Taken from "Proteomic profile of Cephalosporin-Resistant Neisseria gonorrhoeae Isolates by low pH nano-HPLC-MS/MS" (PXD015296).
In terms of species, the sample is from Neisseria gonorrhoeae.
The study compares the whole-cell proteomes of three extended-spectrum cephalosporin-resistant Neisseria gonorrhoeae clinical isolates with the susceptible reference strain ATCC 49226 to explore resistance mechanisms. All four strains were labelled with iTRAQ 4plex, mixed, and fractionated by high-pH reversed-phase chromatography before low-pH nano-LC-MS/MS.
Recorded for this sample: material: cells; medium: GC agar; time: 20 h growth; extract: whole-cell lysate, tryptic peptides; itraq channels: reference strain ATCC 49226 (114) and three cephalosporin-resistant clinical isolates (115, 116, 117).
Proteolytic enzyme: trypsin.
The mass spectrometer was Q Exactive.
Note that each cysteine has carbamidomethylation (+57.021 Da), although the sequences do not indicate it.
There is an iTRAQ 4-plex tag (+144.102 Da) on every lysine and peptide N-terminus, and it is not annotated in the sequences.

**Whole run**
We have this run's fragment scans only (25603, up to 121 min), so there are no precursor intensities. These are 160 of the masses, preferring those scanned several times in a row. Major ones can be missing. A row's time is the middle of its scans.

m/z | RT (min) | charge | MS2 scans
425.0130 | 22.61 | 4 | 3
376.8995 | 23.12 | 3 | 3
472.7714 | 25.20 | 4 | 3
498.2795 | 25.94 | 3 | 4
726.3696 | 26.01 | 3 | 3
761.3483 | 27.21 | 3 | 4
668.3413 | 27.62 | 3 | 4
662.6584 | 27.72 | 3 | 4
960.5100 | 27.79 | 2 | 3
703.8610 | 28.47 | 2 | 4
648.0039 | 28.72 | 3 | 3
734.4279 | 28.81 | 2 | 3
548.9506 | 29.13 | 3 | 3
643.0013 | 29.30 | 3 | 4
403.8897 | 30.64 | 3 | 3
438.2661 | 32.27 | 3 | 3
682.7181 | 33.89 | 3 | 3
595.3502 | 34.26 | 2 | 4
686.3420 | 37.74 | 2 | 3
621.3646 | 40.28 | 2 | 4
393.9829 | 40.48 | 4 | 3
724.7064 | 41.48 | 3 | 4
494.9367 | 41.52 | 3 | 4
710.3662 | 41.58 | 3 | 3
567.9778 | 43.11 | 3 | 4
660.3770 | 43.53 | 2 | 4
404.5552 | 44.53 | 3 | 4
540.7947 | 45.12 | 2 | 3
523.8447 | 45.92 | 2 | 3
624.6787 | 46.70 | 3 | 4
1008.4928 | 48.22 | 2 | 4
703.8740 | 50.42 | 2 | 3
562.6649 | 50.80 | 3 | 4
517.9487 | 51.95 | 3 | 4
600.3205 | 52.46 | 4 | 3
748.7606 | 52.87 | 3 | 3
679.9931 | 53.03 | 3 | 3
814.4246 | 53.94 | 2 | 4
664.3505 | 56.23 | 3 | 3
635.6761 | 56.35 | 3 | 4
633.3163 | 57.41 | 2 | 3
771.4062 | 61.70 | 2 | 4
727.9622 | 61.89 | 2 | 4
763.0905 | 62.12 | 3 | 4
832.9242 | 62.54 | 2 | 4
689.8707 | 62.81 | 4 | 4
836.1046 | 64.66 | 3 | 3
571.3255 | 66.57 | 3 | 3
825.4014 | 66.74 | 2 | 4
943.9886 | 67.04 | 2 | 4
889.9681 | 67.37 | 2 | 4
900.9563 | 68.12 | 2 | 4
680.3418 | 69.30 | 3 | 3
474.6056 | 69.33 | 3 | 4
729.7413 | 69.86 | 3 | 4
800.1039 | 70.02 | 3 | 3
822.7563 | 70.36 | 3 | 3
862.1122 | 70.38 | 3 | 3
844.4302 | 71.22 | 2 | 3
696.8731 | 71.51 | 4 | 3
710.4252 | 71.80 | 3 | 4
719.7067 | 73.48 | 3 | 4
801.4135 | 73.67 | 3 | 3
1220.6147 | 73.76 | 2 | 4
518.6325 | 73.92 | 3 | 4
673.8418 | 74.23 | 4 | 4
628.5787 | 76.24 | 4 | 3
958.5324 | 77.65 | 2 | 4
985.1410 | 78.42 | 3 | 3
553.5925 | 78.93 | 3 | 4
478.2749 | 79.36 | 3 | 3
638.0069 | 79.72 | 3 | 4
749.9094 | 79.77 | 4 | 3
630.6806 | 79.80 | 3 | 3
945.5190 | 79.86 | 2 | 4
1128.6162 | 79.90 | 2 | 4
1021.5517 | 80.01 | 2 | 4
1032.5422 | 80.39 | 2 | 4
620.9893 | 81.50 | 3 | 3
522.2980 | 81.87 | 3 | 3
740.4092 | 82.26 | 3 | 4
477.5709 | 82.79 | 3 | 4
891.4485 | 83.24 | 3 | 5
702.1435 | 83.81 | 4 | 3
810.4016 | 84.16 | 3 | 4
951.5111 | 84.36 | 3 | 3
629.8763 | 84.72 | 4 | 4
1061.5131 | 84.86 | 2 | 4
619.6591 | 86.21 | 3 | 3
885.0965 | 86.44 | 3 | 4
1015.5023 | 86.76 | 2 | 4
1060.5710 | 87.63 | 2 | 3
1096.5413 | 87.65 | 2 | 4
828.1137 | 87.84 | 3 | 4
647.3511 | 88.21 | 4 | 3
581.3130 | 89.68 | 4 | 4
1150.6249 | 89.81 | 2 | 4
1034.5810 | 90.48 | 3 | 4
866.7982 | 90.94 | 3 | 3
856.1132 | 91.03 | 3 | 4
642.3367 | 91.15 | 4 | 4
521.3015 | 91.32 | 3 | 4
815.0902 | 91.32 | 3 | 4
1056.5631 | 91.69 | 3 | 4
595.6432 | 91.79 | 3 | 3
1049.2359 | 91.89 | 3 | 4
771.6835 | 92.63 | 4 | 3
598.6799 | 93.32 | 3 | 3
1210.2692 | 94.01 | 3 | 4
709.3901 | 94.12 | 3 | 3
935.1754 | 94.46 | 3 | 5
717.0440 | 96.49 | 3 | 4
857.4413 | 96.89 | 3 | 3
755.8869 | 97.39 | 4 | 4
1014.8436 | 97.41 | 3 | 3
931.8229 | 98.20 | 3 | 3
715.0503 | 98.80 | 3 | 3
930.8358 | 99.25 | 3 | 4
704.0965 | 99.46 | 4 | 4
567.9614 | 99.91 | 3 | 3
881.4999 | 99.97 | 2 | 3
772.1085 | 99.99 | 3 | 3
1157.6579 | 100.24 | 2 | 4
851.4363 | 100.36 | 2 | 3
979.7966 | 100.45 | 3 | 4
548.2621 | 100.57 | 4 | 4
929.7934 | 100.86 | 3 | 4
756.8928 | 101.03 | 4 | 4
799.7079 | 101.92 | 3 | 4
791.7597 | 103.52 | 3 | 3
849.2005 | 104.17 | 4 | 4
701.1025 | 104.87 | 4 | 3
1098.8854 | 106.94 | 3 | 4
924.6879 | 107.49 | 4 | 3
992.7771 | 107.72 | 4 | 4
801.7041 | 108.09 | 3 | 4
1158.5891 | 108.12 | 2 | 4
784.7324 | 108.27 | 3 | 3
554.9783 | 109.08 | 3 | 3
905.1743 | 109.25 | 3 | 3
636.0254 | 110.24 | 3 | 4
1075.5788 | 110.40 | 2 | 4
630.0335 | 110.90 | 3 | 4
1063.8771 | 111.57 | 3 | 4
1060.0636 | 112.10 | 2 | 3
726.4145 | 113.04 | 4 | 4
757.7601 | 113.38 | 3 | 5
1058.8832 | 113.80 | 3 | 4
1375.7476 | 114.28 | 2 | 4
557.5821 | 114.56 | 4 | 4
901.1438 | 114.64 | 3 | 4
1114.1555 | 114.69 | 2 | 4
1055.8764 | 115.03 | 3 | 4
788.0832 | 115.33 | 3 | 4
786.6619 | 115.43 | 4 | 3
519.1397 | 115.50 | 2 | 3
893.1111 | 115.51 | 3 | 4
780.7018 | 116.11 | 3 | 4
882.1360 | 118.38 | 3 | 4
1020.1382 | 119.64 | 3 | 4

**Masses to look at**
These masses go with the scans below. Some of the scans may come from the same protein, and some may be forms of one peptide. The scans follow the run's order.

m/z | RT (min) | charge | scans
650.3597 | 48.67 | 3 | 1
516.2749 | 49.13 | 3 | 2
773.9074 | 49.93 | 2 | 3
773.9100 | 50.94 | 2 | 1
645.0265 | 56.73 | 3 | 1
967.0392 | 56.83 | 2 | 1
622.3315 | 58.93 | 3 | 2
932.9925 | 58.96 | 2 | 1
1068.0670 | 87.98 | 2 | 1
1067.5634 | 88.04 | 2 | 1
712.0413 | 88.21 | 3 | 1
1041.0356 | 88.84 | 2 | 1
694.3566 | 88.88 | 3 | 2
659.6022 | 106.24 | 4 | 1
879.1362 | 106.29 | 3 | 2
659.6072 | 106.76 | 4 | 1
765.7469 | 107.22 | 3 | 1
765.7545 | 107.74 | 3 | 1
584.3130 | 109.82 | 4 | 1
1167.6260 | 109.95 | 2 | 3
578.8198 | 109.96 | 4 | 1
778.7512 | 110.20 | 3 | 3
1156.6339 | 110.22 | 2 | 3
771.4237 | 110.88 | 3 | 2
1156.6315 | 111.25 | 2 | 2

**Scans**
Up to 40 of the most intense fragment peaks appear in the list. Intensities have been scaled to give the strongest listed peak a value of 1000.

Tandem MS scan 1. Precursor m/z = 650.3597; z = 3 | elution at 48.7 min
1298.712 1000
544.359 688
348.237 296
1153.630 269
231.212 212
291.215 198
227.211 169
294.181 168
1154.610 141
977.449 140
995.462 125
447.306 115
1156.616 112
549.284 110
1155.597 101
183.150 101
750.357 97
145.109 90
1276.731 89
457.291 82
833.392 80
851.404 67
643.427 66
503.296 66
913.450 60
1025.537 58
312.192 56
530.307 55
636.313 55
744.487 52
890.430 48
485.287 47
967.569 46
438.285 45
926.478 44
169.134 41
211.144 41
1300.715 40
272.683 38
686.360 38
Best candidate: GM(+15.99)TVSNTGSPITVPVGK
Probability correct: 99%
From: ATP synthase subunit beta (atpD, Q5F4Z0)
What each peak is: 145.109 is tag ion | 183.150 is internal PI-CO | 211.144 is internal PI | 272.683 is y4++ | 291.215 is y1 | 294.181 is internal PIT-H2O | 312.192 is internal PIT | 348.237 is y2 | 447.306 is y3 | 485.287 is b4-CH4SO | 544.359 is y4 | 549.284 is b4 | 636.313 is b5 | 643.427 is y5 | 686.360 is b6-CH4SO | 750.357 is b6 | 833.392 is b7-H2O | 851.404 is b7 | 977.449 is b9-H2O | 995.462 is b9

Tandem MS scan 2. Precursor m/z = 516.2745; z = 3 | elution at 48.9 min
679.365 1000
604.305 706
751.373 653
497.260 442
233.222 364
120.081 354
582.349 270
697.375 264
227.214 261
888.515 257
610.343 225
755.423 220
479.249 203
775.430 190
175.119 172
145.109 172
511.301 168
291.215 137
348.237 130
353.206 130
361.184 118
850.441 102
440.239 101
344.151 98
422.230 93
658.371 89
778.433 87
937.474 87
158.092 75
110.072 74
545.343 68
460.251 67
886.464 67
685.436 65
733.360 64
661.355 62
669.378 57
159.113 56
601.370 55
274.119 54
Best candidate: AHSGLSVFSGVGER
Probability correct: 99%
From: ATP synthase subunit beta (atpD, Q5F4Z0)
What each peak is: 110.072 is imm. H | 120.081 is imm. F | 145.109 is tag ion | 158.092 is y1-NH3 | 175.119 is y1 | 353.206 is b2 | 361.184 is y3 | 422.230 is b3-H2O | 440.239 is b3 | 460.251 is y4 | 479.249 is b4-H2O | 497.260 is b4 | 582.349 is a5 | 604.305 is y6 | 610.343 is b5 | 669.378 is a6 | 679.365 is b6-H2O | 697.375 is b6 | 733.360 is y7-H2O | 751.373 is y7 | 778.433 is b7-H2O | 850.441 is y8 | 937.474 is y9

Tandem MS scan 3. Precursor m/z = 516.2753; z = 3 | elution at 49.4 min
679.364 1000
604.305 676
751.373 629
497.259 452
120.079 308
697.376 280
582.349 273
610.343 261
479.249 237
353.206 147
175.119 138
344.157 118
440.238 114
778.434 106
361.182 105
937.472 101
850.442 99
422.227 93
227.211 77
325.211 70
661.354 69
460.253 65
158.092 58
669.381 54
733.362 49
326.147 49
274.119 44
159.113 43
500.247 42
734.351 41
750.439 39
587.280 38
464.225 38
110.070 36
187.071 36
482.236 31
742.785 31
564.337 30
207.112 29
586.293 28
The same precursor as scan 2. The peaks in common include scan 2's b6, y1, y3, y4, y6, y7, y8 and y9.
Best candidate: AHSGLSVFSGVGER
Probability correct: 99%
From: ATP synthase subunit beta (atpD, Q5F4Z0)
What each peak is: 110.070 is imm. H | 120.079 is imm. F | 158.092 is y1-NH3 | 175.119 is y1 | 187.071 is internal GE | 325.211 is a2 | 344.157 is y3-NH3 | 353.206 is b2 | 361.182 is y3 | 422.227 is b3-H2O | 440.238 is b3 | 460.253 is y4 | 479.249 is b4-H2O | 497.259 is b4 | 500.247 is y5-NH3 | 582.349 is a5 | 586.293 is y6-H2O | 587.280 is y6-NH3 | 604.305 is y6 | 610.343 is b5 | 669.381 is a6 | 679.364 is b6-H2O | 697.376 is b6 | 733.362 is y7-H2O | 734.351 is y7-NH3 | 751.373 is y7 | 778.434 is b7-H2O | 850.442 is y8 | 937.472 is y9

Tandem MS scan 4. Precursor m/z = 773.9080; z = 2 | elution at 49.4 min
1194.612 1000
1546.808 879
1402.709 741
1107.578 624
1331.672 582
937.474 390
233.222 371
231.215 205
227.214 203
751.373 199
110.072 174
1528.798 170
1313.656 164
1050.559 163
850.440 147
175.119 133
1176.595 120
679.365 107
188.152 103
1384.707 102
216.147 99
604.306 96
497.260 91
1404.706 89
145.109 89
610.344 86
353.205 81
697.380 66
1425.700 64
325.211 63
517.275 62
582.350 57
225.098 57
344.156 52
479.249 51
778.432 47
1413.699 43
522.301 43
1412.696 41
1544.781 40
Same neutral mass as scan 2, in a different charge state. Shared peaks include scan 2's b4, b5, b6, y1, y6, y7, y8 and y9.
Best candidate: AHSGLSVFSGVGER
Probability correct: 99%
From: ATP synthase subunit beta (atpD, Q5F4Z0)
What each peak is: 110.072 is imm. H | 145.109 is tag ion | 175.119 is y1 | 188.152 is a1 | 216.147 is b1 | 225.098 is internal HS | 325.211 is a2 | 344.156 is y3-NH3 | 353.205 is b2 | 479.249 is b4-H2O | 497.260 is b4 | 517.275 is y5 | 582.350 is a5 | 604.306 is y6 | 610.344 is b5 | 679.365 is b6-H2O | 697.380 is b6 | 751.373 is y7 | 778.432 is b7-H2O | 850.440 is y8 | 937.474 is y9 | 1050.559 is y10 | 1107.578 is y11 | 1176.595 is y12-H2O | 1194.612 is y12 | 1313.656 is y13-H2O | 1331.672 is y13 | 1546.808 is precursor

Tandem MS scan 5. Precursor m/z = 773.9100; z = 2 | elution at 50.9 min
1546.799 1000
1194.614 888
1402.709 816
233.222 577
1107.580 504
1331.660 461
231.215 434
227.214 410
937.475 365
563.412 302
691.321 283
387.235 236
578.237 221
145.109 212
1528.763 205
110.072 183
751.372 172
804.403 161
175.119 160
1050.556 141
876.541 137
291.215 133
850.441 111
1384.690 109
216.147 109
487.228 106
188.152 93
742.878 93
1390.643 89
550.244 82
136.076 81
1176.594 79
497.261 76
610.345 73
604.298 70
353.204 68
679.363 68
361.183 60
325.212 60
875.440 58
The same neutral mass as scan 3, in a different charge state, but 2 min later. The peaks in common include scan 3's b4, b5, y1, y3, y6, y7, y8 and y9.
Best candidate: AHSGLSVFSGVGER
Probability correct: 99%
From: ATP synthase subunit beta (atpD, Q5F4Z0)
What each peak is: 110.072 is imm. H | 145.109 is tag ion | 175.119 is y1 | 188.152 is a1 | 216.147 is b1 | 325.212 is a2 | 353.204 is b2 | 361.183 is y3 | 497.261 is b4 | 604.298 is y6 | 610.345 is b5 | 679.363 is b6-H2O | 751.372 is y7 | 850.441 is y8 | 937.475 is y9 | 1050.556 is y10 | 1107.580 is y11 | 1176.594 is y12-H2O | 1194.614 is y12 | 1331.660 is y13

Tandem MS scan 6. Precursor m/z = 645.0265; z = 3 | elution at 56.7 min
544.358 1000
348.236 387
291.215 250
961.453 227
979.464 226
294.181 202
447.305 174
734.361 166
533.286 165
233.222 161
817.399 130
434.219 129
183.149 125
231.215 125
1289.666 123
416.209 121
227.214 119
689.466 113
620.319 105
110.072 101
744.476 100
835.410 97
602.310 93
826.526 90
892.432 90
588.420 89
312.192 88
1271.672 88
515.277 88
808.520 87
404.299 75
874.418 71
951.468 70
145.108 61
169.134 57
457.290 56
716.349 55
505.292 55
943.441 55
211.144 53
Compared with scan 1, this peptide measures about 16.00 Da lighter. Recurring here: that scan's y1, y2, y3 and y4. Shifted by that mass: that scan's b4 to 533.286, b5 to 620.319, b6 to 734.361, b7 to 835.410, b9 to 979.464.
Best candidate: GMTVSNTGSPITVPVGK
Probability correct: 99%
From: ATP synthase subunit beta (atpD, Q5F4Z0)
What each peak is: 145.108 is tag ion | 183.149 is internal PI-CO | 211.144 is internal PI | 291.215 is y1 | 294.181 is internal PIT-H2O | 312.192 is internal PIT | 348.236 is y2 | 416.209 is b3-H2O | 434.219 is b3 | 447.305 is y3 | 505.292 is a4 | 515.277 is b4-H2O | 533.286 is b4 | 544.358 is y4 | 602.310 is b5-H2O | 620.319 is b5 | 716.349 is b6-H2O | 734.361 is b6 | 744.476 is y6 | 817.399 is b7-H2O | 835.410 is b7 | 874.418 is b8-H2O | 892.432 is b8 | 951.468 is a9 | 961.453 is b9-H2O | 979.464 is b9

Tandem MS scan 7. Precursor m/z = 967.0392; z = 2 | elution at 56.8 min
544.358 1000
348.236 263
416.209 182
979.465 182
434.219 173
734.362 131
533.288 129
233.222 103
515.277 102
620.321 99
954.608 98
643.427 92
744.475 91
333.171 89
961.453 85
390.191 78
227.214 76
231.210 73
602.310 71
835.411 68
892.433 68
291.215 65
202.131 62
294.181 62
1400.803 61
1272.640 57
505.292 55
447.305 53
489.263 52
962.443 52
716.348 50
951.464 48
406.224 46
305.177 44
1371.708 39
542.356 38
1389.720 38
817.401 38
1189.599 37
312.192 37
The same neutral mass as scan 6, in a different charge state and at about the same time. Recurring here: that scan's b7, b8, b9, y1, y2, y3, y4 and y6.
Best candidate: GMTVSNTGSPITVPVGK
Probability correct: 99%
From: ATP synthase subunit beta (atpD, Q5F4Z0)
What each peak is: 202.131 is b1 | 291.215 is y1 | 294.181 is internal PIT-H2O | 305.177 is a2 | 312.192 is internal PIT | 333.171 is b2 | 348.236 is y2 | 406.224 is a3 | 416.209 is b3-H2O | 434.219 is b3 | 447.305 is y3 | 505.292 is a4 | 515.277 is b4-H2O | 533.288 is b4 | 544.358 is y4 | 602.310 is b5-H2O | 620.321 is b5 | 643.427 is y5 | 716.348 is b6-H2O | 734.362 is b6 | 744.475 is y6 | 817.401 is b7-H2O | 835.411 is b7 | 892.433 is b8 | 951.464 is a9 | 954.608 is y8 | 961.453 is b9-H2O | 962.443 is b9-NH3 | 979.465 is b9 | 1189.599 is b11 | 1272.640 is b12-H2O | 1371.708 is b13-H2O | 1389.720 is b13

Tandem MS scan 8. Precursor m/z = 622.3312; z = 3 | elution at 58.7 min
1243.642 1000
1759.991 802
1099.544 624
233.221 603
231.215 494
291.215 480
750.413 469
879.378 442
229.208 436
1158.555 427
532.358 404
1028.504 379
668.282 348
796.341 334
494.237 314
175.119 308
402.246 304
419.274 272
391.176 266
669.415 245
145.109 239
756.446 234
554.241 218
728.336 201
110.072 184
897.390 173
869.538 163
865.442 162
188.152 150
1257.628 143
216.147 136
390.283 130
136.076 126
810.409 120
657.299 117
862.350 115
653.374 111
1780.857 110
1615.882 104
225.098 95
Best candidate: MDYNQTVLSHLQK
Probability correct: 99%
From: Suppressor of fused domain protein (E8M63_12340, A0A1D3GD80)
What each peak is: 110.072 is imm. H | 136.076 is imm. Y | 145.109 is tag ion | 291.215 is y1 | 391.176 is b2 | 402.246 is y2-NH3 | 419.274 is y2 | 532.358 is y3 | 554.241 is b3 | 668.282 is b4 | 669.415 is y4 | 756.446 is y5 | 796.341 is b5 | 869.538 is y6 | 879.378 is b6-H2O | 897.390 is b6
Probable second peptide in the scan: AYDYALIDR, 2+, precursor 622.33. Ions: 175.119 is y1 | 494.237 is b3 | 657.299 is b4 | 728.336 is b5 | 750.413 is y6 | 865.442 is y7 | 1028.504 is y8

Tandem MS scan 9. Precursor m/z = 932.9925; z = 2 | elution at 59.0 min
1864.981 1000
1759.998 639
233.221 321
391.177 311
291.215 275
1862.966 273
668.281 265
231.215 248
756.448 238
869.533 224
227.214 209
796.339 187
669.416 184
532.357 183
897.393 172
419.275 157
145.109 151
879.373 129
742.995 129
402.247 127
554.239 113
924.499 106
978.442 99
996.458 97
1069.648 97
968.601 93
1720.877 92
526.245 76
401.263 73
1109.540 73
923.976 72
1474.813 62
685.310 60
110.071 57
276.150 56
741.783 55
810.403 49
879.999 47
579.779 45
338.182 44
The same neutral mass as scan 8, at another charge and at about the same time. Recurring here: that scan's b5, b6, y1, y2, y3, y4, y5 and y6.
Best candidate: MDYNQTVLSHLQK
Probability correct: 99%
From: Suppressor of fused domain protein (E8M63_12340, A0A1D3GD80)
What each peak is: 110.071 is imm. H | 145.109 is tag ion | 276.150 is b1 | 291.215 is y1 | 338.182 is internal LSH | 391.177 is b2 | 401.263 is y2-H2O | 402.247 is y2-NH3 | 419.275 is y2 | 526.245 is a3 | 532.357 is y3 | 554.239 is b3 | 668.281 is b4 | 669.416 is y4 | 756.448 is y5 | 796.339 is b5 | 869.533 is y6 | 879.373 is b6-H2O | 897.393 is b6 | 968.601 is y7 | 978.442 is b7-H2O | 996.458 is b7 | 1069.648 is y8 | 1109.540 is b8 | 1474.813 is y11 | 1864.981 is precursor

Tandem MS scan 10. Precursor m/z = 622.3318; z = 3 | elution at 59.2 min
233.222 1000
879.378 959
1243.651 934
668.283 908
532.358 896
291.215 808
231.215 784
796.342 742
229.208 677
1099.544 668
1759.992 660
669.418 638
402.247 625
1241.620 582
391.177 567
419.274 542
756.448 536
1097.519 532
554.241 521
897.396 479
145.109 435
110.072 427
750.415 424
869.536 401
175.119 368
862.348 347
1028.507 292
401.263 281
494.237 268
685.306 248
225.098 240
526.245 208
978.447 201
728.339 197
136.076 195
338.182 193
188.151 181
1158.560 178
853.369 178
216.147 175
Same precursor as scan 8. Shared peaks include that scan's b5, b6, y1, y2, y3, y4, y5 and y6.
Best candidate: MDYNQTVLSHLQK
Probability correct: 99%
From: Suppressor of fused domain protein (E8M63_12340, A0A1D3GD80)
What each peak is: 110.072 is imm. H | 136.076 is imm. Y | 145.109 is tag ion | 225.098 is internal SH | 291.215 is y1 | 338.182 is internal LSH | 391.177 is b2 | 401.263 is y2-H2O | 402.247 is y2-NH3 | 419.274 is y2 | 526.245 is a3 | 532.358 is y3 | 554.241 is b3 | 668.283 is b4 | 669.418 is y4 | 756.448 is y5 | 796.342 is b5 | 869.536 is y6 | 879.378 is b6-H2O | 897.396 is b6 | 978.447 is b7-H2O

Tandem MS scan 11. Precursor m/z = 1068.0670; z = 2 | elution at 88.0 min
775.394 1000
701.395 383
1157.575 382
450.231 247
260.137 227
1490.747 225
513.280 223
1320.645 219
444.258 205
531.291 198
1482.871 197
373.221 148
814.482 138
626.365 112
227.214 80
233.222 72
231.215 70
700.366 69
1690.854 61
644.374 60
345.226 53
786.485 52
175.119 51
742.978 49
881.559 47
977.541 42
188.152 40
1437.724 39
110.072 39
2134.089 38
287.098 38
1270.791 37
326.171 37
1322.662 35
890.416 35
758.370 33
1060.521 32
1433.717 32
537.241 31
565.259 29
Best candidate: DIASLGIYPAVDPLDSTSR isolated at M+1
Probability correct: 99%
From: ATP synthase subunit beta (atpD, Q5F4Z0)
What each peak is: 175.119 is y1 | 260.137 is b1 | 326.171 is internal DPL | 345.226 is a2 | 373.221 is b2 | 444.258 is b3 | 450.231 is y4 | 513.280 is b4-H2O | 531.291 is b4 | 565.259 is y5 | 626.365 is b5-H2O | 644.374 is b5 | 701.395 is b6 | 758.370 is y7-NH3 | 775.394 is y7 | 786.485 is a7 | 814.482 is b7 | 890.416 is y8 | 977.541 is b8 | 1060.521 is y10 | 1157.575 is y11 | 1320.645 is y12 | 1433.717 is y13 | 1490.747 is y14 | 1690.854 is y16

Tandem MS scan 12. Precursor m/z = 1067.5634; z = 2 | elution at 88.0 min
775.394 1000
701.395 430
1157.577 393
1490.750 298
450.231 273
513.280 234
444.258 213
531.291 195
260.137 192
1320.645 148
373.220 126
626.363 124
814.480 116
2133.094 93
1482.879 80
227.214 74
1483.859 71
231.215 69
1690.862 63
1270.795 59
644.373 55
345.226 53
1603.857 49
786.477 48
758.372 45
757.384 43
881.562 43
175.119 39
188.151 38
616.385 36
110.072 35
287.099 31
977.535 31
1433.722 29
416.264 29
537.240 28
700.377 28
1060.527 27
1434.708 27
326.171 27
Best candidate: DIASLGIYPAVDPLDSTSR
Probability correct: 99%
From: ATP synthase subunit beta (atpD, Q5F4Z0)
What each peak is: 175.119 is y1 | 260.137 is b1 | 326.171 is internal DPL | 345.226 is a2 | 373.220 is b2 | 416.264 is a3 | 444.258 is b3 | 450.231 is y4 | 513.280 is b4-H2O | 531.291 is b4 | 626.363 is b5-H2O | 644.373 is b5 | 701.395 is b6 | 757.384 is y7-H2O | 758.372 is y7-NH3 | 775.394 is y7 | 814.480 is b7 | 977.535 is b8 | 1060.527 is y10 | 1157.577 is y11 | 1320.645 is y12 | 1433.722 is y13 | 1490.750 is y14 | 1690.862 is y16

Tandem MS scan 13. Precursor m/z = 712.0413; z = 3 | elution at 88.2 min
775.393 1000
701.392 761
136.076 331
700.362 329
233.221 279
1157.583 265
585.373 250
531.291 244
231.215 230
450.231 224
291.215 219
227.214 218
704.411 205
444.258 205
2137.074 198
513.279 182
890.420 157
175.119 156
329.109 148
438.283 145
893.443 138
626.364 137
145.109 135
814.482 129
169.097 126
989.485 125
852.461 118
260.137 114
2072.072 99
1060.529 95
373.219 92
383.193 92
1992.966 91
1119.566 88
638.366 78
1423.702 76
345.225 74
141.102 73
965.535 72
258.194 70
The same neutral mass as scan 12, at another charge and at about the same time. Recurring here: that scan's b4, b6, b7, y1, y4, y7, y10 and y11.
Best candidate: DIASLGIYPAVDPLDSTSR
Probability correct: 99%
From: ATP synthase subunit beta (atpD, Q5F4Z0)
What each peak is: 136.076 is imm. Y | 141.102 is internal PA-CO | 145.109 is tag ion | 169.097 is internal PA | 175.119 is y1 | 260.137 is b1 | 345.225 is a2 | 373.219 is b2 | 383.193 is internal PAVD | 444.258 is b3 | 450.231 is y4 | 513.279 is b4-H2O | 531.291 is b4 | 626.364 is b5-H2O | 701.392 is b6 | 775.393 is y7 | 814.482 is b7 | 890.420 is y8 | 989.485 is y9 | 1060.529 is y10 | 1157.583 is y11

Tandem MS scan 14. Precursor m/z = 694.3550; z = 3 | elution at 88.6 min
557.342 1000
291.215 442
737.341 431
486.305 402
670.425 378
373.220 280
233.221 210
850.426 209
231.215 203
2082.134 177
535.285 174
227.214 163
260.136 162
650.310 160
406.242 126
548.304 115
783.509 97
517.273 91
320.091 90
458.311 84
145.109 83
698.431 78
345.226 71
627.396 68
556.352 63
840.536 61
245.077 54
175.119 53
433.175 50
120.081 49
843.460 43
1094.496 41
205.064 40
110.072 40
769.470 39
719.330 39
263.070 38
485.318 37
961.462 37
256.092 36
Best candidate: DIIAILGM(+15.99)DELSDEDK
Probability correct: 99%
From: ATP synthase subunit beta (atpD, Q5F4Z0)
What each peak is: 145.109 is tag ion | 205.064 is internal GM(+15.99) | 245.077 is internal DE | 260.136 is b1 | 263.070 is internal M(+15.99)D | 291.215 is y1 | 320.091 is internal GM(+15.99)D | 345.226 is a2 | 373.220 is b2 | 406.242 is y2 | 433.175 is internal LGM(+15.99)D | 458.311 is a3 | 486.305 is b3 | 517.273 is y3-H2O | 535.285 is y3 | 557.342 is b4 | 650.310 is y4 | 670.425 is b5 | 719.330 is y5-H2O | 737.341 is y5 | 783.509 is b6 | 840.536 is b7 | 850.426 is y6 | 961.462 is y7-H2O | 1094.496 is y8

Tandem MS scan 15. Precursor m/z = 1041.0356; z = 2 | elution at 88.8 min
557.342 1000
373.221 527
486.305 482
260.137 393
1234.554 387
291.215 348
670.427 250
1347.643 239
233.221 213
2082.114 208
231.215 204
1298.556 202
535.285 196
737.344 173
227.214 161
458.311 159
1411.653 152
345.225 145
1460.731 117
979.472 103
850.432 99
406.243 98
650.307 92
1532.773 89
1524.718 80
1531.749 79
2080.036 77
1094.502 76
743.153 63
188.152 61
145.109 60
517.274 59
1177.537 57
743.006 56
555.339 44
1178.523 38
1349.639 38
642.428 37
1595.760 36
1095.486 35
Same neutral mass as scan 14, in a different charge state and at about the same time. Shared peaks include scan 14's b5, y1, y2, y3, y4, y5, y6 and y8.
Best candidate: DIIAILGM(+15.99)DELSDEDK
Probability correct: 99%
From: ATP synthase subunit beta (atpD, Q5F4Z0)
What each peak is: 145.109 is tag ion | 260.137 is b1 | 291.215 is y1 | 345.225 is a2 | 373.221 is b2 | 406.243 is y2 | 458.311 is a3 | 486.305 is b3 | 517.274 is y3-H2O | 535.285 is y3 | 557.342 is b4 | 642.428 is a5 | 650.307 is y4 | 670.427 is b5 | 737.344 is y5 | 850.432 is y6 | 979.472 is y7 | 1094.502 is y8 | 1177.537 is y9-CH4SO | 1234.554 is y10-CH4SO | 1298.556 is y10 | 1347.643 is y11-CH4SO | 1460.731 is y12-CH4SO | 1524.718 is y12 | 1595.760 is y13

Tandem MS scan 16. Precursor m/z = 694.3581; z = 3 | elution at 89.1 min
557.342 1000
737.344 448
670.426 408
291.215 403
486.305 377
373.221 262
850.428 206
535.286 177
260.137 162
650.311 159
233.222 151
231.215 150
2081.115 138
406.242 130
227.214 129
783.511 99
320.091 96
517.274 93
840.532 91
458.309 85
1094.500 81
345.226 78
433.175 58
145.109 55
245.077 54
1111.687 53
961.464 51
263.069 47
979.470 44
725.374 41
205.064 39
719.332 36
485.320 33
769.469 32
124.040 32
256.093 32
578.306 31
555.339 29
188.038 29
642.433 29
The same neutral mass as scan 15, at another charge and at about the same time. Recurring here: scan 15's y1, y2, y3, y4, y5, y6, y7 and y8.
Best candidate: DIIAILGM(+15.99)DELSDEDK
Probability correct: 99%
From: ATP synthase subunit beta (atpD, Q5F4Z0)
What each peak is: 145.109 is tag ion | 205.064 is internal GM(+15.99) | 245.077 is internal DE | 260.137 is b1 | 263.069 is internal M(+15.99)D | 291.215 is y1 | 320.091 is internal GM(+15.99)D | 345.226 is a2 | 373.221 is b2 | 406.242 is y2 | 433.175 is internal LGM(+15.99)D | 458.309 is a3 | 486.305 is b3 | 517.274 is y3-H2O | 535.286 is y3 | 557.342 is b4 | 642.433 is a5 | 650.311 is y4 | 670.426 is b5 | 719.332 is y5-H2O | 737.344 is y5 | 783.511 is b6 | 840.532 is b7 | 850.428 is y6 | 961.464 is y7-H2O | 979.470 is y7 | 1094.500 is y8

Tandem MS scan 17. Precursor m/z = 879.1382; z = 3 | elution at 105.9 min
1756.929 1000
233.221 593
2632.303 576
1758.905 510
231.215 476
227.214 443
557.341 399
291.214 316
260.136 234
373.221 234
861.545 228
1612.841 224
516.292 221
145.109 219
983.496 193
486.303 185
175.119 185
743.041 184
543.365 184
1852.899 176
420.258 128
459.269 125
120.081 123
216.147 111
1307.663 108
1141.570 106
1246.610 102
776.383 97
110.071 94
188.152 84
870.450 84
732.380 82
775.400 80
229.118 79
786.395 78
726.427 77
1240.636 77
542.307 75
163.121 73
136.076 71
Against scan 15, the neutral mass is about 554.34 Da heavier. Recurring here: scan 15's b1, b2, b3 and b4. Shifted by that mass: that scan's y10 to 1852.899 (y15 here).
Best candidate: DIIAILGMDELSDEDKLAVMR
Probability correct: 99%
From: ATP synthase subunit beta (atpD, Q5F4Z0)
What each peak is: 145.109 is tag ion | 175.119 is y1 | 260.136 is b1 | 373.221 is b2 | 486.303 is b3 | 557.341 is b4 | 775.400 is y12++ | 861.545 is y6 | 983.496 is y16++ | 1307.663 is y10 | 1852.899 is y15

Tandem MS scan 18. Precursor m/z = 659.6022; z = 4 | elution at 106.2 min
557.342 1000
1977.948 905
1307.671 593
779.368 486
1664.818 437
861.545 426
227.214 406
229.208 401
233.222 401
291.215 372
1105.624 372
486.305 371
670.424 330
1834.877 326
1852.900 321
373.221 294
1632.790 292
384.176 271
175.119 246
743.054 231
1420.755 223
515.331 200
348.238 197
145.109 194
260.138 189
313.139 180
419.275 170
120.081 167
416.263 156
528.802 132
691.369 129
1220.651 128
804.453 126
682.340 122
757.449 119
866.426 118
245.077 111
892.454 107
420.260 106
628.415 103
The same neutral mass as scan 17, at another charge and at about the same time. The peaks in common include that scan's b1, b2, b3, b4, y1, y6, y10 and y15.
Best candidate: DIIAILGMDELSDEDKLAVMR
Probability correct: 99%
From: ATP synthase subunit beta (atpD, Q5F4Z0)
What each peak is: 145.109 is tag ion | 175.119 is y1 | 245.077 is internal DE | 260.138 is b1 | 373.221 is b2 | 486.305 is b3 | 557.342 is b4 | 670.424 is b5 | 861.545 is y6 | 1105.624 is y8 | 1220.651 is y9 | 1307.671 is y10 | 1420.755 is y11 | 1664.818 is y13 | 1834.877 is y15-H2O | 1852.900 is y15

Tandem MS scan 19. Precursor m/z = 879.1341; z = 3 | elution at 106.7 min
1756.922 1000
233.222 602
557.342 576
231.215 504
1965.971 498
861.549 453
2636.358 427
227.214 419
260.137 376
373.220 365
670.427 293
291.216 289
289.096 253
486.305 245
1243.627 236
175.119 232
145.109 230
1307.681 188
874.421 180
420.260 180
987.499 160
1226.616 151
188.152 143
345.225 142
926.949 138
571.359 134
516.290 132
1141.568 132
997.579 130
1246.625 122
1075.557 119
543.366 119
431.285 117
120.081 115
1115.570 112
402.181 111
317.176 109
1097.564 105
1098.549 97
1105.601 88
Same neutral mass as scan 18, at another charge and at about the same time. Recurring here: that scan's b1, b2, b3, b4, b5, y1, y6 and y10.
Best candidate: DIIAILGMDELSDEDKLAVMR
Probability correct: 99%
From: ATP synthase subunit beta (atpD, Q5F4Z0)
What each peak is: 145.109 is tag ion | 175.119 is y1 | 260.137 is b1 | 345.225 is a2 | 373.220 is b2 | 486.305 is b3 | 557.342 is b4 | 670.427 is b5 | 861.549 is y6 | 926.949 is y15++ | 1075.557 is y18++ | 1307.681 is y10 | 1965.971 is y16

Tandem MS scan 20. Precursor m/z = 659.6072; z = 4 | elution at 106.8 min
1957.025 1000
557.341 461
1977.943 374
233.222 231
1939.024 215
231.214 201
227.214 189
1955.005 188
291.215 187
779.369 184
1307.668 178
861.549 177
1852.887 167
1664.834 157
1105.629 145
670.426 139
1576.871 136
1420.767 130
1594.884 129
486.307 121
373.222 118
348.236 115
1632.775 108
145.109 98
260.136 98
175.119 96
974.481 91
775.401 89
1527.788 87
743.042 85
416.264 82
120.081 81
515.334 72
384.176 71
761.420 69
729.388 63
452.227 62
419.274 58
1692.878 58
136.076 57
The same neutral mass as scan 17, in a different charge state. Shared peaks include that scan's b2, b3, b4, y1, y6, y10, y12++ and y15.
Best candidate: DIIAILGMDELSDEDKLAVMR
Probability correct: 90%
From: ATP synthase subunit beta (atpD, Q5F4Z0)
What each peak is: 145.109 is tag ion | 175.119 is y1 | 260.136 is b1 | 373.222 is b2 | 486.307 is b3 | 557.341 is b4 | 670.426 is b5 | 775.401 is y12++ | 861.549 is y6 | 974.481 is y16-H2O++ | 1105.629 is y8 | 1307.668 is y10 | 1420.767 is y11 | 1664.834 is y13 | 1852.887 is y15

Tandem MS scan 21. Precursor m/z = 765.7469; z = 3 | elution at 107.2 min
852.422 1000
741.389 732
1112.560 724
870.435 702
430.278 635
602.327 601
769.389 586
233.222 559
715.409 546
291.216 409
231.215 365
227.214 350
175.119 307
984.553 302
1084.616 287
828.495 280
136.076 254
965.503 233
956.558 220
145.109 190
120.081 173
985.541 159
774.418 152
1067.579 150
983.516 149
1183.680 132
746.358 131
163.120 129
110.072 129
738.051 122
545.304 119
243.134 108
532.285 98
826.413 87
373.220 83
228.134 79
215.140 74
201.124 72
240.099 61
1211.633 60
Best candidate: LDEN(-17.03)GLTLEVQQLLGDGVVR
Probability correct: 70%
From: ATP synthase subunit beta (atpD, Q5F4Z0), if the peptide is right
What each peak is: 145.109 is tag ion | 175.119 is y1 | 215.140 is internal LT | 228.134 is internal VQ | 243.134 is internal LE | 373.220 is b2 | 430.278 is y4 | 545.304 is y5 | 602.327 is y6 | 715.409 is y7 | 741.389 is a6 | 769.389 is b6 | 828.495 is y8 | 852.422 is b7-H2O | 870.435 is b7 | 956.558 is y9 | 965.503 is b8-H2O | 983.516 is b8 | 1067.579 is y10-NH3 | 1084.616 is y10 | 1112.560 is b9 | 1183.680 is y11 | 1211.633 is b10

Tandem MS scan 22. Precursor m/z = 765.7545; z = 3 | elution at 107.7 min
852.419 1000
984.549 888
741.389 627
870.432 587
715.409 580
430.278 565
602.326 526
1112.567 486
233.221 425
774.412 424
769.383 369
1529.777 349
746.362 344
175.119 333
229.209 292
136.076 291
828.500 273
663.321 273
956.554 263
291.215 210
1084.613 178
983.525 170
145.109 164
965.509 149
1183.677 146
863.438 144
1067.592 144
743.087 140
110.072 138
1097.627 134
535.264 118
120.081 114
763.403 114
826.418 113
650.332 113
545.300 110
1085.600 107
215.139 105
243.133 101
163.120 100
Best candidate: LDEN(-17.03)GLTLEVQQLLGDGVVR
Probability correct: 35%
From: ATP synthase subunit beta (atpD, Q5F4Z0), if the peptide is right
What each peak is: 145.109 is tag ion | 175.119 is y1 | 215.139 is internal LT | 243.133 is internal LE | 430.278 is y4 | 545.300 is y5 | 602.326 is y6 | 715.409 is y7 | 741.389 is a6 | 769.383 is b6 | 828.500 is y8 | 852.419 is b7-H2O | 870.432 is b7 | 956.554 is y9 | 965.509 is b8-H2O | 983.525 is b8 | 1067.592 is y10-NH3 | 1084.613 is y10 | 1112.567 is b9 | 1183.677 is y11

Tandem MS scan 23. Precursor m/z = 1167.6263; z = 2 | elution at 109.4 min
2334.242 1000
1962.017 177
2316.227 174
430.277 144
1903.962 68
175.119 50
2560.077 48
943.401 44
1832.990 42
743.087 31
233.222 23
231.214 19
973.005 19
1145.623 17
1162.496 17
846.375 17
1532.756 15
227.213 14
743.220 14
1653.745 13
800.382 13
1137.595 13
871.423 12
Best candidate: LDENGLTLEVQQLLGDGVVR and a sodium ion in place of a proton (+21.982 Da), position not fixed by the fragments
Probability correct: 40%
From: ATP synthase subunit beta (atpD, Q5F4Z0), if the peptide is right
What each peak is: 175.119 is y1 | 430.277 is y4 | 973.005 is y18-NH3++ | 1832.990 is y17 | 1962.017 is b17 | 2334.242 is precursor

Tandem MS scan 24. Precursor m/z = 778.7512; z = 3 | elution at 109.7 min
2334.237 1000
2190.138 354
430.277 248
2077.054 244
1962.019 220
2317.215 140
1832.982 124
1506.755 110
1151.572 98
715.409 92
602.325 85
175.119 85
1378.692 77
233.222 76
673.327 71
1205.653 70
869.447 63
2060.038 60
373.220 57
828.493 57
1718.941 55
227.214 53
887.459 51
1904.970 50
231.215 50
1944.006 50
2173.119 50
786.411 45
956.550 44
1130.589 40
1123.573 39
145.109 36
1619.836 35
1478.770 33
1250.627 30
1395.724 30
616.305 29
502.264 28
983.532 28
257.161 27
Best candidate: LDENGLTLEVQQLLGDGVVR with a sodium ion in place of a proton (+21.982 Da) (unlocalised)
Probability correct: 90%
From: ATP synthase subunit beta (atpD, Q5F4Z0)
What each peak is: 145.109 is tag ion | 175.119 is y1 | 257.161 is y2-NH3 | 373.220 is b2 | 430.277 is y4 | 502.264 is b3 | 602.325 is y6 | 616.305 is b4 | 673.327 is b5 | 715.409 is y7 | 786.411 is b6 | 828.493 is y8 | 869.447 is b7-H2O | 887.459 is b7 | 956.550 is y9 | 1123.573 is a9 | 1151.572 is b9 | 1250.627 is b10 | 1378.692 is b11 | 1506.755 is b12 | 1619.836 is b13 | 1718.941 is y16 | 1832.982 is y17 | 1904.970 is b16 | 2060.038 is y19-NH3 | 2077.054 is y19 | 2334.237 is precursor

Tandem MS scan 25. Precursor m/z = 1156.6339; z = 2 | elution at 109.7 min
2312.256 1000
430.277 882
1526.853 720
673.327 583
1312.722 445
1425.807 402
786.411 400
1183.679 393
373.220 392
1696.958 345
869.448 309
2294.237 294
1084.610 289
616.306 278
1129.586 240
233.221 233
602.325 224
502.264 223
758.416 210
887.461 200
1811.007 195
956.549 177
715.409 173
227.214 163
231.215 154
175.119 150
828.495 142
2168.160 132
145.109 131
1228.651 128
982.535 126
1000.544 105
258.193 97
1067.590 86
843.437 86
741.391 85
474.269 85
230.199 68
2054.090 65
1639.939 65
Compared with scan 24, this peptide measures about 21.98 Da lighter. Shared peaks include that scan's b6, b7, y1, y4, y6, y7, y8 and y9. Moved by the same mass: that scan's b9 to 1129.586, b10 to 1228.651, y16 to 1696.958, y17 to 1811.007.
Best candidate: LDENGLTLEVQQLLGDGVVR
Probability correct: 99%
From: ATP synthase subunit beta (atpD, Q5F4Z0)
What each peak is: 145.109 is tag ion | 175.119 is y1 | 230.199 is a1 | 258.193 is b1 | 373.220 is b2 | 430.277 is y4 | 474.269 is a3 | 502.264 is b3 | 602.325 is y6 | 616.306 is b4 | 673.327 is b5 | 715.409 is y7 | 758.416 is a6 | 786.411 is b6 | 828.495 is y8 | 869.448 is b7-H2O | 887.461 is b7 | 956.549 is y9 | 982.535 is b8-H2O | 1000.544 is b8 | 1067.590 is y10-NH3 | 1084.610 is y10 | 1129.586 is b9 | 1183.679 is y11 | 1228.651 is b10 | 1312.722 is y12 | 1425.807 is y13 | 1526.853 is y14 | 1639.939 is y15 | 1696.958 is y16 | 1811.007 is y17 | 2312.256 is precursor

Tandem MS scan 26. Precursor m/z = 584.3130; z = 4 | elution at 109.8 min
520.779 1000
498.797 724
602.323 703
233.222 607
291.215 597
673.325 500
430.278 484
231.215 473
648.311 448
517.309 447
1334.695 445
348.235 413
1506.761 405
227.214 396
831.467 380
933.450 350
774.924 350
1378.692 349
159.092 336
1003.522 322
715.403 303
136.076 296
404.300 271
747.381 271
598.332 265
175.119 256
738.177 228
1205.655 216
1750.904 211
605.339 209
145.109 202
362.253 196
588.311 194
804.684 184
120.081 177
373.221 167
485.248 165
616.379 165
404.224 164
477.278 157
Same neutral mass as scan 24, in a different charge state and at about the same time. Shared peaks include that scan's b2, b5, b11, b12, y1, y4, y6 and y7.
Best candidate: LDENGLTLEVQQLLGDGVVR with a sodium ion in place of a proton (+21.982 Da) (unlocalised)
Probability correct: 90%
From: ATP synthase subunit beta (atpD, Q5F4Z0)
What each peak is: 145.109 is tag ion | 175.119 is y1 | 373.221 is b2 | 430.278 is y4 | 602.323 is y6 | 673.325 is b5 | 715.403 is y7 | 774.924 is y14++ | 831.467 is y15++ | 1334.695 is y12 | 1378.692 is b11 | 1506.761 is b12

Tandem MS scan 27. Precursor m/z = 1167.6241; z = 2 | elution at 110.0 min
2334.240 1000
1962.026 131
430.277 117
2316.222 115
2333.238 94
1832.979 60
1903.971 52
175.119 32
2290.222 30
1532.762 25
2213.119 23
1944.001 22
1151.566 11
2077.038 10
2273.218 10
Best candidate: LDENGLTLEVQQLLGDGVVR plus a sodium ion in place of a proton (+21.982 Da), site not determined
Probability correct: 40%
From: ATP synthase subunit beta (atpD, Q5F4Z0), if the peptide is right
What each peak is: 175.119 is y1 | 430.277 is y4 | 1151.566 is b9 | 1832.979 is y17 | 2077.038 is y19 | 2334.240 is precursor

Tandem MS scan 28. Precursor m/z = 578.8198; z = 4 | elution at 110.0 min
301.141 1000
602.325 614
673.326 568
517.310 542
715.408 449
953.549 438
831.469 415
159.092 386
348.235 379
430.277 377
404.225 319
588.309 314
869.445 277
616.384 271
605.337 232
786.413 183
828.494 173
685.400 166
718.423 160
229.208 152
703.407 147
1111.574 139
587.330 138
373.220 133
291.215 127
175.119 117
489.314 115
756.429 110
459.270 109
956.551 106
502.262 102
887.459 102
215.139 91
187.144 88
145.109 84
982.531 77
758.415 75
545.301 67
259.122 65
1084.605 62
Same neutral mass as scan 25, at another charge and at about the same time. The peaks in common include scan 25's b7, y1, y4, y6, y7, y8, y9 and y10.
Best candidate: LDENGLTLEVQQLLGDGVVR
Probability correct: 99%
From: ATP synthase subunit beta (atpD, Q5F4Z0)
What each peak is: 145.109 is tag ion | 175.119 is y1 | 373.220 is b2 | 430.277 is y4 | 502.262 is b3 | 545.301 is y5 | 602.325 is y6 | 673.326 is b5 | 715.408 is y7 | 758.415 is a6 | 786.413 is b6 | 828.494 is y8 | 869.445 is b7-H2O | 887.459 is b7 | 956.551 is y9 | 982.531 is b8-H2O | 1084.605 is y10 | 1111.574 is b9-H2O
Probable second peptide in the scan: TSALVSAGWLQEGK, 3+, precursor 578.99. Ions: 291.215 is y1 | 348.235 is y2 | 404.225 is b3 | 517.310 is b4 | 605.337 is y4 | 703.407 is b6 | 718.423 is y5 | 831.469 is b8

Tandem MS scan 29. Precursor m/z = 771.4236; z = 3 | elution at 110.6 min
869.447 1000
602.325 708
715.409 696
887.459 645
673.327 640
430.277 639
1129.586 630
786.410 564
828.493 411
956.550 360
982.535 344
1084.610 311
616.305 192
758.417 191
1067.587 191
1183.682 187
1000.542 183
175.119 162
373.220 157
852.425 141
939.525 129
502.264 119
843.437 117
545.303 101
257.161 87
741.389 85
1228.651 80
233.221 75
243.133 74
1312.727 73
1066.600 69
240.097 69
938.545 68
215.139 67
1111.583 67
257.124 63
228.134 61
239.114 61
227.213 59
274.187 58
The same neutral mass as scan 28, in a different charge state. The peaks in common include that scan's y1, y4, y5, y6, y7, y8, y9 and y10.
Best candidate: LDENGLTLEVQQLLGDGVVR
Probability correct: 99%
From: ATP synthase subunit beta (atpD, Q5F4Z0)
What each peak is: 175.119 is y1 | 215.139 is internal LT | 228.134 is internal VQ | 243.133 is internal LE | 257.124 is internal QQ | 257.161 is y2-NH3 | 274.187 is y2 | 373.220 is b2 | 430.277 is y4 | 502.264 is b3 | 545.303 is y5 | 602.325 is y6 | 616.305 is b4 | 673.327 is b5 | 715.409 is y7 | 758.417 is a6 | 786.410 is b6 | 828.493 is y8 | 869.447 is b7-H2O | 887.459 is b7 | 938.545 is y9-H2O | 939.525 is y9-NH3 | 956.550 is y9 | 982.535 is b8-H2O | 1000.542 is b8 | 1066.600 is y10-H2O | 1067.587 is y10-NH3 | 1084.610 is y10 | 1111.583 is b9-H2O | 1129.586 is b9 | 1183.682 is y11 | 1228.651 is b10 | 1312.727 is y12

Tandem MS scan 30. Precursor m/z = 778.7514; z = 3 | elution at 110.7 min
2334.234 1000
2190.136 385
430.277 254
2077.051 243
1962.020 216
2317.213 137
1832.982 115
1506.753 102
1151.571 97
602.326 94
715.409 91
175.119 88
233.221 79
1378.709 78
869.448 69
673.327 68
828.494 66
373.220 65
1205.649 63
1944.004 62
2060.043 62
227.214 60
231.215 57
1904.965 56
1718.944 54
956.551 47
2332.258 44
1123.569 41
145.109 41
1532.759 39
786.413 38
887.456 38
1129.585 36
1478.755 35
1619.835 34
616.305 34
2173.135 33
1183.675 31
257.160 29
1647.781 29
The same precursor as scan 24. Recurring here: that scan's y4, y6, y7, y8, y9, y16, y17 and y19.
Best candidate: LDENGLTLEVQQLLGDGVVR and a sodium ion in place of a proton (+21.982 Da), position not fixed by the fragments
Probability correct: 90%
From: ATP synthase subunit beta (atpD, Q5F4Z0)
What each peak is: 145.109 is tag ion | 175.119 is y1 | 257.160 is y2-NH3 | 373.220 is b2 | 430.277 is y4 | 602.326 is y6 | 616.305 is b4 | 673.327 is b5 | 715.409 is y7 | 786.413 is b6 | 828.494 is y8 | 869.448 is b7-H2O | 887.456 is b7 | 956.551 is y9 | 1123.569 is a9 | 1151.571 is b9 | 1183.675 is y11 | 1478.755 is a12 | 1506.753 is b12 | 1619.835 is b13 | 1718.944 is y16 | 1832.982 is y17 | 1904.965 is b16 | 2060.043 is y19-NH3 | 2077.051 is y19 | 2334.234 is precursor

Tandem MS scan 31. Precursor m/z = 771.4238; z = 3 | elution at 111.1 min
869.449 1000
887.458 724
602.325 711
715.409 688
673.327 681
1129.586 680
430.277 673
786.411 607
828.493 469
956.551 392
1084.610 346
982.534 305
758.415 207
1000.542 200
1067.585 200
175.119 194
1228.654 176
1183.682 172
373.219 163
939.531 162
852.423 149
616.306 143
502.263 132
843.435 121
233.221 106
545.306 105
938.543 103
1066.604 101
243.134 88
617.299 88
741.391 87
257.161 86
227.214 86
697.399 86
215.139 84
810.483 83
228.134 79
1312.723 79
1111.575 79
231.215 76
Same neutral mass as scan 28, at another charge. Shared peaks include that scan's y1, y4, y5, y6, y7, y8, y9 and y10.
Best candidate: LDENGLTLEVQQLLGDGVVR
Probability correct: 99%
From: ATP synthase subunit beta (atpD, Q5F4Z0)
What each peak is: 175.119 is y1 | 215.139 is internal LT | 228.134 is internal VQ | 243.134 is internal LE | 257.161 is y2-NH3 | 373.219 is b2 | 430.277 is y4 | 502.263 is b3 | 545.306 is y5 | 602.325 is y6 | 616.306 is b4 | 673.327 is b5 | 697.399 is y7-H2O | 715.409 is y7 | 758.415 is a6 | 786.411 is b6 | 810.483 is y8-H2O | 828.493 is y8 | 869.449 is b7-H2O | 887.458 is b7 | 938.543 is y9-H2O | 939.531 is y9-NH3 | 956.551 is y9 | 982.534 is b8-H2O | 1000.542 is b8 | 1066.604 is y10-H2O | 1067.585 is y10-NH3 | 1084.610 is y10 | 1111.575 is b9-H2O | 1129.586 is b9 | 1183.682 is y11 | 1228.654 is b10 | 1312.723 is y12

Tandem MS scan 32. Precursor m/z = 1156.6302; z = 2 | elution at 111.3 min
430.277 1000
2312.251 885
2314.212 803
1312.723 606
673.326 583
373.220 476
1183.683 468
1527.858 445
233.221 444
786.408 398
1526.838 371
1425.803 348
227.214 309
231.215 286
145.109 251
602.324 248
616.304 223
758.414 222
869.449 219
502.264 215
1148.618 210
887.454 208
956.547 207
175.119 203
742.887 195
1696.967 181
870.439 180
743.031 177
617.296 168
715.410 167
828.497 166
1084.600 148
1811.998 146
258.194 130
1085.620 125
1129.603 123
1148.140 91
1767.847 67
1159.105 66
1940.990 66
Same neutral mass as scan 29, in a different charge state. Shared peaks include scan 29's y4, y6, y7, y8, y9, y10, y11 and y12.
Best candidate: LDENGLTLEVQQLLGDGVVR
Probability correct: 99%
From: ATP synthase subunit beta (atpD, Q5F4Z0)
What each peak is: 145.109 is tag ion | 175.119 is y1 | 258.194 is b1 | 373.220 is b2 | 430.277 is y4 | 502.264 is b3 | 602.324 is y6 | 616.304 is b4 | 673.326 is b5 | 715.410 is y7 | 758.414 is a6 | 786.408 is b6 | 828.497 is y8 | 869.449 is b7-H2O | 870.439 is b7-NH3 | 887.454 is b7 | 956.547 is y9 | 1084.600 is y10 | 1129.603 is b9 | 1183.683 is y11 | 1312.723 is y12 | 1425.803 is y13 | 1526.838 is y14 | 1696.967 is y16 | 2312.251 is precursor

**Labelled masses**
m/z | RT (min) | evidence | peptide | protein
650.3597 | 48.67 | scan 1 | GM(+15.99)TVSNTGSPITVPVGK | atpD
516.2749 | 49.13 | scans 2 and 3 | AHSGLSVFSGVGER | atpD
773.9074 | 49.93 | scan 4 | AHSGLSVFSGVGER | atpD
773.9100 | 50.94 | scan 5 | AHSGLSVFSGVGER | atpD
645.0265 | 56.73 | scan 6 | GMTVSNTGSPITVPVGK | atpD
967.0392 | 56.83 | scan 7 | GMTVSNTGSPITVPVGK | atpD
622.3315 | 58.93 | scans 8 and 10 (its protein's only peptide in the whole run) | MDYNQTVLSHLQK | Suppressor of fused domain protein (A0A1D3GD80) (rests on one peptide)
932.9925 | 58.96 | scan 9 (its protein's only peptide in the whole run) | MDYNQTVLSHLQK | Suppressor of fused domain protein (A0A1D3GD80) (rests on one peptide)
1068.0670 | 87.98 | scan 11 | DIASLGIYPAVDPLDSTSR isolated at M+1 | atpD
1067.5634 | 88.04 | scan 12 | DIASLGIYPAVDPLDSTSR | atpD
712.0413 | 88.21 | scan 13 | DIASLGIYPAVDPLDSTSR | atpD
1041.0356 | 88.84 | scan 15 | DIIAILGM(+15.99)DELSDEDK | atpD
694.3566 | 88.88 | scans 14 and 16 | DIIAILGM(+15.99)DELSDEDK | atpD
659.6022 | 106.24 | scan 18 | DIIAILGMDELSDEDKLAVMR | atpD
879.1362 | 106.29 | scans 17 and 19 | DIIAILGMDELSDEDKLAVMR | atpD
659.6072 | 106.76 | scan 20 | DIIAILGMDELSDEDKLAVMR | atpD
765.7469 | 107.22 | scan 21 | LDEN(-17.03)GLTLEVQQLLGDGVVR (uncertain) | atpD, if the peptide is right
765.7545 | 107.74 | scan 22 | LDEN(-17.03)GLTLEVQQLLGDGVVR (only a guess) | atpD, if the peptide is right
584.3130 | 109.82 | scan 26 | LDENGLTLEVQQLLGDGVVR with a sodium ion in place of a proton (+21.982 Da) (unlocalised) | atpD
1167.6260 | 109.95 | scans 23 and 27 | LDENGLTLEVQQLLGDGVVR and a sodium ion in place of a proton (+21.982 Da), position not fixed by the fragments (only a guess) | atpD, if the peptide is right
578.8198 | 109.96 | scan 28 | LDENGLTLEVQQLLGDGVVR | atpD
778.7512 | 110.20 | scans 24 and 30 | LDENGLTLEVQQLLGDGVVR with a sodium ion in place of a proton (+21.982 Da); the site is not settled | atpD
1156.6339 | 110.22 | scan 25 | LDENGLTLEVQQLLGDGVVR | atpD
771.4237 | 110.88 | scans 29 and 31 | LDENGLTLEVQQLLGDGVVR | atpD
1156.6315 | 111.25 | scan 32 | LDENGLTLEVQQLLGDGVVR | atpD

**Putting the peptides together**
- Scans 1, 2, 3, 4, 5, 6, 7, 11, 12, 13, 14, 15, 16, 17, 18, 19, 20, 24, 25, 26, 28, 29, 30, 31 and 32: 6 peptides of ATP synthase subunit beta (atpD, Q5F4Z0). These scans cover residues 32-51, 64-80, 168-181, 329-347 and 377-397 of its 465 residues. Scans 21, 22, 23 and 27 may belong here too.